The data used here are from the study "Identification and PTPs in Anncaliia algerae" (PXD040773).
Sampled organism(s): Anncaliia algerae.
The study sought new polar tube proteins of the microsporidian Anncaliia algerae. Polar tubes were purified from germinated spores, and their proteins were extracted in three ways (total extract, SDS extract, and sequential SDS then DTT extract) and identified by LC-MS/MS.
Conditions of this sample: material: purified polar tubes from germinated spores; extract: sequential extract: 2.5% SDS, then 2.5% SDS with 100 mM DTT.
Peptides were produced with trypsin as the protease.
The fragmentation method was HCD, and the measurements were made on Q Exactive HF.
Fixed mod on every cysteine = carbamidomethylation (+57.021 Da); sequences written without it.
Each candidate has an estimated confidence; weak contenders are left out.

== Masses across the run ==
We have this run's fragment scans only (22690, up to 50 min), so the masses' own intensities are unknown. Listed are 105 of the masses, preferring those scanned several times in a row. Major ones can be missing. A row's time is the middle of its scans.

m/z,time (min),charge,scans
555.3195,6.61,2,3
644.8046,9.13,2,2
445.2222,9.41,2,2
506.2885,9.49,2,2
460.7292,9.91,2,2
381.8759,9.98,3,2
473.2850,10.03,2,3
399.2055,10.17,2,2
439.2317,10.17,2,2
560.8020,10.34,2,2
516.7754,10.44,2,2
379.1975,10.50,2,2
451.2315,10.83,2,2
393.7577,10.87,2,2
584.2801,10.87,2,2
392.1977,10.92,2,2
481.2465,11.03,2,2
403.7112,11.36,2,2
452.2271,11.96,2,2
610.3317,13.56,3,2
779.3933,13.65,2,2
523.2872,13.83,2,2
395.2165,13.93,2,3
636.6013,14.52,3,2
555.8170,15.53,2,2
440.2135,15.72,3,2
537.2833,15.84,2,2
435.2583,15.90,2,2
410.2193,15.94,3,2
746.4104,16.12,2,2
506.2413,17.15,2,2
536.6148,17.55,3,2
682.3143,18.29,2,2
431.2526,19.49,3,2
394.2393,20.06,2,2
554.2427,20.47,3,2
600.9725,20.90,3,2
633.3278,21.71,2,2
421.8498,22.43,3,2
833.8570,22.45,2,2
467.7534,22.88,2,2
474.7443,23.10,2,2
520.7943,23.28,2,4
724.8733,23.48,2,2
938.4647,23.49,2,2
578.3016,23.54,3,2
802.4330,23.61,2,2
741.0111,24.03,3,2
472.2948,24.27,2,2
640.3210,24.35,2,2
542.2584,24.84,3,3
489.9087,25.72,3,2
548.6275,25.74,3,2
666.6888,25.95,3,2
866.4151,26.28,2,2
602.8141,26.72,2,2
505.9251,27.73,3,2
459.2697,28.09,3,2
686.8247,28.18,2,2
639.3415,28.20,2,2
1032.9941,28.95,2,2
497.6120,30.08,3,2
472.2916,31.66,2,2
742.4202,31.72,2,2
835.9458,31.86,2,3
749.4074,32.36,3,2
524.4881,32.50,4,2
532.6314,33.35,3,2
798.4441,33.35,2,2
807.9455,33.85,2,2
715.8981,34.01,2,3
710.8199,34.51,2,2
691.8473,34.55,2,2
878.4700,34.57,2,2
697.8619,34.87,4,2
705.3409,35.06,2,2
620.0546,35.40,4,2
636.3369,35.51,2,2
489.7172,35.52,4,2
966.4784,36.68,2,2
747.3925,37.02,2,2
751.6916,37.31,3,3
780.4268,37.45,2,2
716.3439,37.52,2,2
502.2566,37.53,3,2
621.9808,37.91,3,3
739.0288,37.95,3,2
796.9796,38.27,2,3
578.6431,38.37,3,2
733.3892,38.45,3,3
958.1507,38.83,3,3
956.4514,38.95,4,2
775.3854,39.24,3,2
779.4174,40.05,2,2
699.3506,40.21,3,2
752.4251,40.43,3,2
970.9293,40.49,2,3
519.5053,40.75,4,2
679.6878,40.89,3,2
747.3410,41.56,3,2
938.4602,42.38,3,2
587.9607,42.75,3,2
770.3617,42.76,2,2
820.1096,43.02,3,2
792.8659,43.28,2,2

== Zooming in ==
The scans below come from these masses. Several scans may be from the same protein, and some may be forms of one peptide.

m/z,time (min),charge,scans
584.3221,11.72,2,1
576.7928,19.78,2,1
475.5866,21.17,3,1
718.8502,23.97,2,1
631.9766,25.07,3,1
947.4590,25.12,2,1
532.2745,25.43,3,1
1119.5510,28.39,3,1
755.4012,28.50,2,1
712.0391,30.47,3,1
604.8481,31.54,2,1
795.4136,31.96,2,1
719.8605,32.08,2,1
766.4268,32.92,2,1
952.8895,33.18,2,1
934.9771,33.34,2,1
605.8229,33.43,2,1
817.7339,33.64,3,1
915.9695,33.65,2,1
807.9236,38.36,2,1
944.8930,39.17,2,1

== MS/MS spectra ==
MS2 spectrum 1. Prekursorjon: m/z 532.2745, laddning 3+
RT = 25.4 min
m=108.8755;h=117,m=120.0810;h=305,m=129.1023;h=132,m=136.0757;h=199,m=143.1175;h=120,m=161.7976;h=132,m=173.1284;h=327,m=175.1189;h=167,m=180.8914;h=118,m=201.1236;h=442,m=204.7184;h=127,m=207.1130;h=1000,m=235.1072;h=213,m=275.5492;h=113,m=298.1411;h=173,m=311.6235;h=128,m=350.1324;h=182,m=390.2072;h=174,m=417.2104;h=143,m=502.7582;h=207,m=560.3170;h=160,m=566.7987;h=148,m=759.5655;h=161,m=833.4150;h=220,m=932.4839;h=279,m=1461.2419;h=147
ID: SFDISIVGTDQEKR, 0.99
Protein: Uncharacterized protein (H312_02480, A0A059EYM0)
Peak identities:
120.0810: Imm-F
173.1284: internal IS-CO
175.1189: y1
201.1236: internal IS
207.1130: a2
235.1072: b2
350.1324: b3
417.2104: y7 2+
560.3170: y4
566.7987: y10 2+
833.4150: y7
932.4839: y8

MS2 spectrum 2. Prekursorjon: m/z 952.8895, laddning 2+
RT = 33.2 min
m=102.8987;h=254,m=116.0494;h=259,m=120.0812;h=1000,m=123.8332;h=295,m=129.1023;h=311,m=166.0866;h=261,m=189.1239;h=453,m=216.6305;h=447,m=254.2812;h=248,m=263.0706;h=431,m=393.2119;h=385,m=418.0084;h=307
ID: KVEEEEDEDFDM[Oxidation]FGGL, 0.60; alternatively other, 0.40
Protein: 60S acidic ribosomal protein P2 (H312_01812, A0A059F175), if the peptide is right
Peak identities:
120.0812: Imm-F
189.1239: y2
393.2119: y4

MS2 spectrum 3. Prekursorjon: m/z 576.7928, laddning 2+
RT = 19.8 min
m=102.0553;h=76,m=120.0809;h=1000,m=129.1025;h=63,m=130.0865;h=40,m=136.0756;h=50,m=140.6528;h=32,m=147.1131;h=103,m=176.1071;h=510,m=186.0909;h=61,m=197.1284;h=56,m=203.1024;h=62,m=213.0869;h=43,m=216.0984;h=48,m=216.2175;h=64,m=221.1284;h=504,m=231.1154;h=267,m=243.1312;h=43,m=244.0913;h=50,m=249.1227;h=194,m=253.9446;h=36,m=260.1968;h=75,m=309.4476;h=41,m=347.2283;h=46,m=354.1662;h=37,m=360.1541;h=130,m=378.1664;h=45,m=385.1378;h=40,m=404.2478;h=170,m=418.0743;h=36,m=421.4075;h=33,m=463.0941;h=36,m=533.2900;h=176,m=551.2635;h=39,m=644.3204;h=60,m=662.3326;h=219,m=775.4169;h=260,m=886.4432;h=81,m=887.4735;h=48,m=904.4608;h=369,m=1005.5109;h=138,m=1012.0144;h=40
ID: FTELEEGSLK, 0.99
Protein: CAAX prenyl protease (H312_02642, A0A059EYX7)
Peak identities:
102.0553: Imm-E
120.0809: Imm-F
129.1025: y1-H2O
130.0865: y1-NH3
147.1131: y1
221.1284: a2
231.1154: b2-H2O
243.1312: internal EL
249.1227: b2
260.1968: y2
347.2283: y3
360.1541: b3-H2O
378.1664: b3
404.2478: y4
533.2900: y5
644.3204: y6-H2O
662.3326: y6
775.4169: y7
886.4432: y8-H2O
904.4608: y8
1005.5109: y9

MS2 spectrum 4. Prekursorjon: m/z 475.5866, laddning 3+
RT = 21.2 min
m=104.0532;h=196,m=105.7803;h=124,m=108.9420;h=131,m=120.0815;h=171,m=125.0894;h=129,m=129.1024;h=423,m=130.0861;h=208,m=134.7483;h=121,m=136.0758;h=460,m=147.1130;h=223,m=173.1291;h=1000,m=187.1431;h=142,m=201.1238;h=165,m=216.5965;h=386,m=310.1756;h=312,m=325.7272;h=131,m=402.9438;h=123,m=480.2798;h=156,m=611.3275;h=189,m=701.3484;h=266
ID: SLNKEEIMGLYK, 0.99
Protein: 60S acidic ribosomal protein P2 (H312_01812, A0A059F175)
Peak identities:
104.0532: Imm-M
129.1024: y1-H2O
130.0861: y1-NH3
136.0758: Imm-Y
147.1130: y1
173.1291: a2
201.1238: b2
310.1756: y2
480.2798: y4
611.3275: y5
701.3484: b6

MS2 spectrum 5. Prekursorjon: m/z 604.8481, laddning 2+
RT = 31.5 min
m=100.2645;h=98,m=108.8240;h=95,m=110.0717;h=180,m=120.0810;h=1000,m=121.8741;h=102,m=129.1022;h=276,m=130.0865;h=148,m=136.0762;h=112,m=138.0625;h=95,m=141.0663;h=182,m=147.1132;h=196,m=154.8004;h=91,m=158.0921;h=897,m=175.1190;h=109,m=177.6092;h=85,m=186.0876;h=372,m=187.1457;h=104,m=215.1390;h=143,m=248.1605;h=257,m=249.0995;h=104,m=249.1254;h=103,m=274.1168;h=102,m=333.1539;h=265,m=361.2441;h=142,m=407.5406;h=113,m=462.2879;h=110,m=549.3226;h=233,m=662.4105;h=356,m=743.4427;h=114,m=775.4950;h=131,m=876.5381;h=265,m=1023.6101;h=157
ID: NAFTIISTITK, 0.99
Protein: Ribosomal protein S7 (H312_01494, A0A059F1P6)
Peak identities:
120.0810: Imm-F
129.1022: y1-H2O
130.0865: y1-NH3
147.1132: y1
158.0921: a2
186.0876: b2
187.1457: internal TI-CO
215.1390: internal TI
248.1605: y2
249.1254: internal FT
333.1539: b3
361.2441: y3
462.2879: y4
549.3226: y5
662.4105: y6
775.4950: y7
876.5381: y8
1023.6101: y9

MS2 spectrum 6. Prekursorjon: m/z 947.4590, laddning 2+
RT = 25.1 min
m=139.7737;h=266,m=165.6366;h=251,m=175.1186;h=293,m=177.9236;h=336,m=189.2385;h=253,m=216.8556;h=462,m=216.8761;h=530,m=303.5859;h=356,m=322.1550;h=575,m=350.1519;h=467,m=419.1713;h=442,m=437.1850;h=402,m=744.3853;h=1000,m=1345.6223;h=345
ID: WYSIYVNSHPTLEER, 0.90
Protein: CAAX prenyl protease (H312_02642, A0A059EYX7)
Peak identities:
175.1186: y1
322.1550: a2
350.1519: b2
419.1713: b3-H2O
437.1850: b3
744.3853: y6

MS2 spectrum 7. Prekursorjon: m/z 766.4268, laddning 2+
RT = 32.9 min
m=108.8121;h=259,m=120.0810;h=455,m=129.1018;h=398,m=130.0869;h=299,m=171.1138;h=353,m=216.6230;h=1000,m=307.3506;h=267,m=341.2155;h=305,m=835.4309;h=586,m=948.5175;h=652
ID: VAINSVLAFENNLK, 0.60; alternatively other, 0.40
Protein: Rab GDP dissociation inhibitor (H312_02011, A0A059F0W1), if the peptide is right
Peak identities:
120.0810: Imm-F
129.1018: y1-H2O
130.0869: y1-NH3
171.1138: b2
835.4309: y7
948.5175: y8

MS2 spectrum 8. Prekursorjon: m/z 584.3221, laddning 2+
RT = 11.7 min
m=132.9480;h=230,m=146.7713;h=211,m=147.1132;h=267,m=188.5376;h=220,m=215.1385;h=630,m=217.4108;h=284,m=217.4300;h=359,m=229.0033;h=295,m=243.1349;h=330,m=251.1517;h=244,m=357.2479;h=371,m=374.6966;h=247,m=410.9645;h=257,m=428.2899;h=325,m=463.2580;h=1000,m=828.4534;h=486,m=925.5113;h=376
ID: IEPSNQAAPIK, 0.99
Protein: Uncharacterized protein (H312_02034, A0A059EZX6)
Peak identities:
147.1132: y1
215.1385: a2
243.1349: b2
357.2479: y3
428.2899: y4
463.2580: y9 2+
828.4534: y8
925.5113: y9

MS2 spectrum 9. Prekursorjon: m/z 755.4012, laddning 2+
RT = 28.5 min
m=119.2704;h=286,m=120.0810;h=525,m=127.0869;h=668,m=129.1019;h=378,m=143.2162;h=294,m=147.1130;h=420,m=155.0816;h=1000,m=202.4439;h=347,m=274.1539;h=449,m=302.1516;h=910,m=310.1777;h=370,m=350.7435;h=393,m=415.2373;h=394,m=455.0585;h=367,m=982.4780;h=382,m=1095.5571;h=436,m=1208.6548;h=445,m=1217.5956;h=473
ID: GPFLINSQETLYK, 0.99
Protein: DNA replication licensing factor MCM2 (H312_02742, A0A059EYR5)
Peak identities:
120.0810: Imm-F
127.0869: a2
129.1019: y1-H2O
147.1130: y1
155.0816: b2
274.1539: a3
302.1516: b3
310.1777: y2
415.2373: b4
982.4780: y8
1095.5571: y9
1208.6548: y10

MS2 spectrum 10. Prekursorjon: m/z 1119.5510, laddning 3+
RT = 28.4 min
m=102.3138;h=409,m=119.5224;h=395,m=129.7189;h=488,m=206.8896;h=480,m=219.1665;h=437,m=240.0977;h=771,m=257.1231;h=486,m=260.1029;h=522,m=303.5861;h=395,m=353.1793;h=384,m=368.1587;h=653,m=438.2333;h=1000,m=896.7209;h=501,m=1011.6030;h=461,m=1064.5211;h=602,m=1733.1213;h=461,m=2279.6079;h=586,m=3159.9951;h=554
ID: MQQAQQQAQQQIQQQIQQQIQQQEYQK, 0.60; alternatively other, 0.40
Protein: Uncharacterized protein (H312_02034, A0A059EZX6), if the peptide is right
Peak identities:
260.1029: b2
438.2333: y3
1064.5211: y8

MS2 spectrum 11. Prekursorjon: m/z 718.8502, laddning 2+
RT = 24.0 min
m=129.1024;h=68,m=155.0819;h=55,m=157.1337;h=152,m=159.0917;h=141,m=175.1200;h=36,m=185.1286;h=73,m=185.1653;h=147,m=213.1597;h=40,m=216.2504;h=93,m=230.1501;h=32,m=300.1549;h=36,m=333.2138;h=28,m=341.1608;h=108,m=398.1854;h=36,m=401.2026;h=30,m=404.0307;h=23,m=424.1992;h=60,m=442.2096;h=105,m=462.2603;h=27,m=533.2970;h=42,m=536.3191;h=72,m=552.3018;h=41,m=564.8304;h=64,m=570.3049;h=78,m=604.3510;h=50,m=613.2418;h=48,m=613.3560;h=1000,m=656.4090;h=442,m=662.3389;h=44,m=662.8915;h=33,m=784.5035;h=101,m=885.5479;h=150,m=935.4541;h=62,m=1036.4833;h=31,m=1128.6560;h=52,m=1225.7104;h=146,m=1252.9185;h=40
ID: ALDTTCIEAEVSK, 0.90
Protein: 60S acidic ribosomal protein P2 (H312_01812, A0A059F175)
Peak identities:
129.1024: y1-H2O
157.1337: a2
185.1286: b2
300.1549: b3
333.2138: y3
401.2026: b4
462.2603: y4
533.2970: y5
662.3389: y6
935.4541: y8
1036.4833: y9

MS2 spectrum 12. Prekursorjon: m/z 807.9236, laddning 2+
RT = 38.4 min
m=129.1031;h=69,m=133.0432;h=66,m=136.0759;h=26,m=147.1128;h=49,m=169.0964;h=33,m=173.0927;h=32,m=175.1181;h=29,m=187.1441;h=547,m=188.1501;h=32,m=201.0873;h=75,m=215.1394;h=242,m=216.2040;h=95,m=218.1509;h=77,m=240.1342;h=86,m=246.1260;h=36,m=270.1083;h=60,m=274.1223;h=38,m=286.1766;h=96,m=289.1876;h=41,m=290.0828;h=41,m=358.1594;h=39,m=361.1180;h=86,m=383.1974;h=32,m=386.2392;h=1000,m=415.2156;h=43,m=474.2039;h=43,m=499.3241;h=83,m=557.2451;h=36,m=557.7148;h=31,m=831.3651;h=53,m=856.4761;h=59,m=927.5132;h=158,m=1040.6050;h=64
ID: TIAECIADELIPAAK, 0.99
Protein: Ribosomal protein S7 (H312_01494, A0A059F1P6)
Peak identities:
129.1031: y1-H2O
133.0432: Imm-C(cam)
147.1128: y1
169.0964: internal PA
173.0927: internal AE-CO
187.1441: a2
201.0873: internal AE
215.1394: b2
218.1509: y2
240.1342: internal PAA
246.1260: internal CI-CO
274.1223: internal CI
286.1766: b3
289.1876: y3
290.0828: internal EC
358.1594: internal DEL
361.1180: internal AEC
386.2392: y4
415.2156: b4
474.2039: internal IAEC
499.3241: y5
557.2451: b5-H2O
856.4761: y8
927.5132: y9
1040.6050: y10

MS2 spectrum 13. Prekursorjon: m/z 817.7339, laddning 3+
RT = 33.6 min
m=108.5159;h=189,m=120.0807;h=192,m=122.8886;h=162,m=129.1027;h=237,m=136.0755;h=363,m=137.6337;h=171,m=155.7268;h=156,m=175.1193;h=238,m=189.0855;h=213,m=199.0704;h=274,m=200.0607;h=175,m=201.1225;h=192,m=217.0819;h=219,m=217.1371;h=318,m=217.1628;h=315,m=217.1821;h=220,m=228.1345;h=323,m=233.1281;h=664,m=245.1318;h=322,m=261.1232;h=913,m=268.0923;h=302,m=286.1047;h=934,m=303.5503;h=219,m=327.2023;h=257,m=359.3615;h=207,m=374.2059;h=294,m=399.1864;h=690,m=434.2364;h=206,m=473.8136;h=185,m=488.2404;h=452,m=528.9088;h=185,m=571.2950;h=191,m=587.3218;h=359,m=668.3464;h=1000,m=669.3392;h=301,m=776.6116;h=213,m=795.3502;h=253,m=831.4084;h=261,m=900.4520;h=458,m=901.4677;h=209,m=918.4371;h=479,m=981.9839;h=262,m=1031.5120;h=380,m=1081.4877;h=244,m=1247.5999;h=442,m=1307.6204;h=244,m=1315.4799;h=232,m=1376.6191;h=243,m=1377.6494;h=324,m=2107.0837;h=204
ID: DTSLAPYINVETDISYPHTASR as its M+1 isotope, 0.98
Protein: Ribosomal protein S7 (H312_01494, A0A059F1P6)
Peak identities:
136.0755: Imm-Y
175.1193: y1
189.0855: a2
199.0704: b2-H2O
201.1225: internal SL
217.0819: b2
228.1345: internal IN
233.1281: internal PY-CO
261.1232: internal PY
286.1047: b3-H2O
327.2023: internal INV
374.2059: internal PYI
399.1864: b4-H2O
434.2364: y4
488.2404: b5
571.2950: y5
587.3218: internal PYINV
668.3464: y6
831.4084: y7
918.4371: y8
981.9839: y17 2+
1031.5120: y9
1247.5999: y11

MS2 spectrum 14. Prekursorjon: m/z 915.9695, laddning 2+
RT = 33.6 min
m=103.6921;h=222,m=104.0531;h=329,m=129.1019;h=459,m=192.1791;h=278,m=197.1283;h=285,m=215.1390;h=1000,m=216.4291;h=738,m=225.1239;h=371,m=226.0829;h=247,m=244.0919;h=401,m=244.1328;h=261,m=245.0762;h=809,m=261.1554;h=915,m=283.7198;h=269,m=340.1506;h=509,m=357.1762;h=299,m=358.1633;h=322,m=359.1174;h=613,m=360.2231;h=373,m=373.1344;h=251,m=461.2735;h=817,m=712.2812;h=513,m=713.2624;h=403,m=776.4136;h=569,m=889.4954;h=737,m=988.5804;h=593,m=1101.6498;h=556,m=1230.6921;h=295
ID: EIDENELVLESVTVNK, 0.99
Protein: Ribosomal protein L22 (H312_00889, A0A059F431)
Peak identities:
129.1019: y1-H2O
215.1390: a2
225.1239: b2-H2O
226.0829: internal EN-H2O
244.0919: internal EN
245.0762: internal DE
261.1554: y2
340.1506: b3-H2O
357.1762: internal NEL
358.1633: b3
359.1174: internal DEN
360.2231: y3
373.1344: internal ENE
461.2735: y4
712.2812: b6-H2O
713.2624: b6-NH3
776.4136: y7
889.4954: y8
1101.6498: y10
1230.6921: y11

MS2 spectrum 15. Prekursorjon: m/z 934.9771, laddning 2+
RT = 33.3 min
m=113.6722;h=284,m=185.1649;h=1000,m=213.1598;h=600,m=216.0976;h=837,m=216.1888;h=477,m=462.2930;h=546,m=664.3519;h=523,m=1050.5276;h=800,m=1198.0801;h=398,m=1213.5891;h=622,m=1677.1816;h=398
ID: VLNTDLYSADISDTLTK, 0.90
Protein: Uncharacterized protein (H312_02480, A0A059EYM0)
Peak identities:
185.1649: a2
213.1598: b2
216.0976: internal NT
462.2930: y4
664.3519: y6
1050.5276: y10
1213.5891: y11

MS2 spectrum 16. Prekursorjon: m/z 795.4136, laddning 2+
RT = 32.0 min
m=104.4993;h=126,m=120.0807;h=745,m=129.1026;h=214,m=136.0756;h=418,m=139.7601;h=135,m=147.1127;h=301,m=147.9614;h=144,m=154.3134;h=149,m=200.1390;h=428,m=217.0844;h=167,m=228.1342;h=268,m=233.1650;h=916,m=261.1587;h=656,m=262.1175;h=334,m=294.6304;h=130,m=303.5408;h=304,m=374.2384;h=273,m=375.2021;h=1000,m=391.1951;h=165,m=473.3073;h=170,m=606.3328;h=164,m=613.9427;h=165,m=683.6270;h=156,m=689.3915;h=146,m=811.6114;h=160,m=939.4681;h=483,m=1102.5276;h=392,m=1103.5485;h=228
ID: LFNLYSYSEVQVK, 0.99
Protein: Ribosomal protein S7 (H312_01494, A0A059F1P6)
Peak identities:
120.0807: Imm-F
129.1026: y1-H2O
136.0756: Imm-Y
147.1127: y1
200.1390: internal NL-CO
228.1342: internal NL
233.1650: a2
261.1587: b2
262.1175: internal FN
374.2384: y3
375.2021: b3
391.1951: internal NLY
473.3073: y4
939.4681: y8
1102.5276: y9

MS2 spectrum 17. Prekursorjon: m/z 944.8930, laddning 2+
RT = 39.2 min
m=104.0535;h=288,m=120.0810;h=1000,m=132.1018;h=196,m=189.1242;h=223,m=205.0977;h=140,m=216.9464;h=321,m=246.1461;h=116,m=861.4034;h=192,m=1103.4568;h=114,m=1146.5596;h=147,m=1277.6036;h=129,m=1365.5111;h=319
ID: KVEEEEDEDFDMFGGL, 0.90
Protein: 60S acidic ribosomal protein P2 (H312_01812, A0A059F175)
Peak identities:
104.0535: Imm-M
120.0810: Imm-F
132.1018: y1
189.1242: y2
205.0977: internal FG
246.1461: y3
1103.4568: b9
1365.5111: b11

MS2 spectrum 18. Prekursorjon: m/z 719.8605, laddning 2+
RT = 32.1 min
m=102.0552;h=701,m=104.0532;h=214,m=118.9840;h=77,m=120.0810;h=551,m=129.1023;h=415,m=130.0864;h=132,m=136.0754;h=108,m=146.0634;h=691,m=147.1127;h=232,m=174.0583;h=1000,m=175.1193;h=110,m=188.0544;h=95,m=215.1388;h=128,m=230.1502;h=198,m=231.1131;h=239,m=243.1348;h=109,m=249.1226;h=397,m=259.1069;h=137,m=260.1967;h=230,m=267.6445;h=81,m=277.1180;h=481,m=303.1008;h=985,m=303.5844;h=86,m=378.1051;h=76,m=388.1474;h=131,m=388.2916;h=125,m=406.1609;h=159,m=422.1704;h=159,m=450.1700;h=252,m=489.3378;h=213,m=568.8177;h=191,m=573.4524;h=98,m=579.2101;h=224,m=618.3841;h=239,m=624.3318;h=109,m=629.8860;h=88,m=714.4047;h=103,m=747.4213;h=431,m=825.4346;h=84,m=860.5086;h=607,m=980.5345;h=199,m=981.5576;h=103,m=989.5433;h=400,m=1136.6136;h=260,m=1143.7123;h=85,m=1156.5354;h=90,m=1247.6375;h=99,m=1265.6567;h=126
ID: [Acetyl]-MEFELEETKLK, 0.99
Protein: Ribosomal protein S7 (H312_01494, A0A059F1P6)
Peak identities:
102.0552: Imm-E
104.0532: Imm-M
120.0810: Imm-F
129.1023: y1-H2O
130.0864: y1-NH3
146.0634: a1
147.1127: y1
174.0583: b1
215.1388: internal EL-CO
230.1502: internal TK
243.1348: internal EL
249.1226: internal EF-CO
259.1069: internal EF-H2O
260.1967: y2
277.1180: internal EF
303.1008: b2
388.1474: internal EFE-H2O
388.2916: y3
406.1609: internal EFE
422.1704: a3
450.1700: b3
489.3378: y4
568.8177: y9 2+
579.2101: b4
618.3841: y5
624.3318: y10-H2O 2+
747.4213: y6
860.5086: y7
989.5433: y8
1136.6136: y9
1247.6375: y10-H2O
1265.6567: y10

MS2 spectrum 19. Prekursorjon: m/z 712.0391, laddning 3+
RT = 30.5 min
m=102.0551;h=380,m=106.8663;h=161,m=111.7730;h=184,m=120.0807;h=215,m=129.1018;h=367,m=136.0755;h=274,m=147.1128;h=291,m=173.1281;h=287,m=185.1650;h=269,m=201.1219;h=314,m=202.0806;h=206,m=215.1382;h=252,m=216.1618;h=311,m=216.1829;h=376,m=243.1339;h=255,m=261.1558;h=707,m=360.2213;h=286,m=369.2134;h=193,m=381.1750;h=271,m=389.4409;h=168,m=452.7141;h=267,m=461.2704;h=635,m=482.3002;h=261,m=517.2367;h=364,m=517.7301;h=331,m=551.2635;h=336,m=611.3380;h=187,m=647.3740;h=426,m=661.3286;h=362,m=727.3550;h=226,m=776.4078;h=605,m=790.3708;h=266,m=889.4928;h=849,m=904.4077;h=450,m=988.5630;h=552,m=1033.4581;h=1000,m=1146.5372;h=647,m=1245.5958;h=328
Compared with scan 14, this peptide measures about 303.17 Da heavier. Shared peaks include scan 14's y2, y3, y4, y7 and y8. Moved by the same mass: scan 14's b3 to 661.3286 (b5 here).
ID: FREIDENELVLESVTVNK, 0.99
Protein: Ribosomal protein L22 (H312_00889, A0A059F431)
Peak identities:
102.0551: Imm-E
120.0807: Imm-F
129.1018: y1-H2O
147.1128: y1
173.1281: internal VT-CO
201.1219: internal VT
215.1382: internal EI-CO
243.1339: internal EI
261.1558: y2
360.2213: y3
452.7141: b7 2+
461.2704: y4
517.2367: b8 2+
647.3740: y6
661.3286: b5
776.4078: y7
790.3708: b6
889.4928: y8
904.4077: b7
988.5630: y9
1033.4581: b8
1146.5372: b9
1245.5958: b10

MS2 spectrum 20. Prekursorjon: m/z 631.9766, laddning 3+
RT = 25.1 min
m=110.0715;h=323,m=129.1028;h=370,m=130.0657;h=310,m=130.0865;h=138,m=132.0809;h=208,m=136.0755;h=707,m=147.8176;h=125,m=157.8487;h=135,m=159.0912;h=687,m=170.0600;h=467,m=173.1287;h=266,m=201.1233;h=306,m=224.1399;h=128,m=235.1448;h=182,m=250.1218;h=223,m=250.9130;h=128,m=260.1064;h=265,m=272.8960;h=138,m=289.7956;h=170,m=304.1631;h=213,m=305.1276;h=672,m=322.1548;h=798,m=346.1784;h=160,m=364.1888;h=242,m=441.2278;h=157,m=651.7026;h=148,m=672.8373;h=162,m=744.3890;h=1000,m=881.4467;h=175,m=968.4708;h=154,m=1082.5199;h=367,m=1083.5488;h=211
ID: WYSIYVNSHPTLEER, 0.90
Protein: CAAX prenyl protease (H312_02642, A0A059EYX7)
Peak identities:
110.0715: Imm-H
136.0755: Imm-Y
159.0912: Imm-W
173.1287: internal SI-CO
201.1233: internal SI
304.1631: y2
322.1548: a2
364.1888: y6-NH3 2+
441.2278: y7 2+
672.8373: y11 2+
744.3890: y6
881.4467: y7
968.4708: y8
1082.5199: y9

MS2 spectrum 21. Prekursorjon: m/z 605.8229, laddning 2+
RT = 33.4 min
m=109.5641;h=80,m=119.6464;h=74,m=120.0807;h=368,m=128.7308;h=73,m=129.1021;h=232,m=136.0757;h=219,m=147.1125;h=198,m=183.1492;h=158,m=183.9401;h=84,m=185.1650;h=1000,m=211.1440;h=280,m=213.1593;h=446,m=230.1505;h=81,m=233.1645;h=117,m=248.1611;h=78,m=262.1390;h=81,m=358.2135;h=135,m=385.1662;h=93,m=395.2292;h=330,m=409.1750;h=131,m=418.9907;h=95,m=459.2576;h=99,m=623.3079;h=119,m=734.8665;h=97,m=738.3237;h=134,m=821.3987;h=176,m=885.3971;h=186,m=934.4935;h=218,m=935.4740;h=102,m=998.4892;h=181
ID: IVLFDTLM[Oxidation]DK, 0.99
Protein: CAAX prenyl protease (H312_02642, A0A059EYX7)
Peak identities:
120.0807: Imm-F
129.1021: y1-H2O
147.1125: y1
185.1650: a2
213.1593: b2
262.1390: y2
409.1750: y3
623.3079: y5
738.3237: y6
821.3987: y7-CH4SO
885.3971: y7
998.4892: y8

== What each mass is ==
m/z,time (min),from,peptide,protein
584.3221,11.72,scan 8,IEPSNQAAPIK,Uncharacterized protein (A0A059EZX6)
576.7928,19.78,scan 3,FTELEEGSLK,CAAX prenyl protease (A0A059EYX7)
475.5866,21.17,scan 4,SLNKEEIMGLYK,60S acidic ribosomal protein P2 (A0A059F175)
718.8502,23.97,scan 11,ALDTTCIEAEVSK,60S acidic ribosomal protein P2 (A0A059F175)
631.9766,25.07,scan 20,WYSIYVNSHPTLEER,CAAX prenyl protease (A0A059EYX7)
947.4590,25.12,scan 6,WYSIYVNSHPTLEER,CAAX prenyl protease (A0A059EYX7)
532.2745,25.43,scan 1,SFDISIVGTDQEKR,Uncharacterized protein (A0A059EYM0)
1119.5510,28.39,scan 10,MQQAQQQAQQQIQQQIQQQIQQQEYQK (uncertain),"Uncharacterized protein (A0A059EZX6), if the peptide is right"
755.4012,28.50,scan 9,GPFLINSQETLYK,DNA replication licensing factor MCM2 (A0A059EYR5)
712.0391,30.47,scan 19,FREIDENELVLESVTVNK,Ribosomal protein L22 (A0A059F431)
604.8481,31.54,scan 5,NAFTIISTITK,Ribosomal protein S7 (A0A059F1P6)
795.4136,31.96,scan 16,LFNLYSYSEVQVK,Ribosomal protein S7 (A0A059F1P6)
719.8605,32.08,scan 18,[Acetyl]-MEFELEETKLK,Ribosomal protein S7 (A0A059F1P6)
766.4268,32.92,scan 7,VAINSVLAFENNLK (uncertain),"Rab GDP dissociation inhibitor (A0A059F0W1), if the peptide is right"
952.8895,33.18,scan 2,KVEEEEDEDFDM[Oxidation]FGGL (uncertain),"60S acidic ribosomal protein P2 (A0A059F175), if the peptide is right"
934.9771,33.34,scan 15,VLNTDLYSADISDTLTK,Uncharacterized protein (A0A059EYM0)
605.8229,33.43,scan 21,IVLFDTLM[Oxidation]DK,CAAX prenyl protease (A0A059EYX7)
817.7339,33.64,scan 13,DTSLAPYINVETDISYPHTASR as its M+1 isotope,Ribosomal protein S7 (A0A059F1P6)
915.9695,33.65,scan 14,EIDENELVLESVTVNK,Ribosomal protein L22 (A0A059F431)
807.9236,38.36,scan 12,TIAECIADELIPAAK,Ribosomal protein S7 (A0A059F1P6)
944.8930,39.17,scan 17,KVEEEEDEDFDMFGGL,60S acidic ribosomal protein P2 (A0A059F175)

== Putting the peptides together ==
- Scans 1 and 15: 2 peptides of Uncharacterized protein (H312_02480, A0A059EYM0). These scans cover residues 13-26 and 59-75 of its 166 residues.
- Scans 3, 6, 20 and 21: 3 peptides of CAAX prenyl protease (H312_02642, A0A059EYX7). These scans cover residues 195-204, 314-323 and 439-453 of its 465 residues.
- Scans 4, 11 and 17: 3 peptides of 60S acidic ribosomal protein P2 (H312_01812, A0A059F175). These scans cover residues 9-33 and 79-94 of its 94 residues. Scan 2 may belong here too.
- Scans 5, 12, 13, 16 and 18: 5 peptides of Ribosomal protein S7 (H312_01494, A0A059F1P6). These scans cover residues 1-46, 86-96 and 159-173 of its 195 residues.
- Scans 14 and 19: 2 peptides of Ribosomal protein L22 (H312_00889, A0A059F431). These scans cover residues 104-121 of its 172 residues.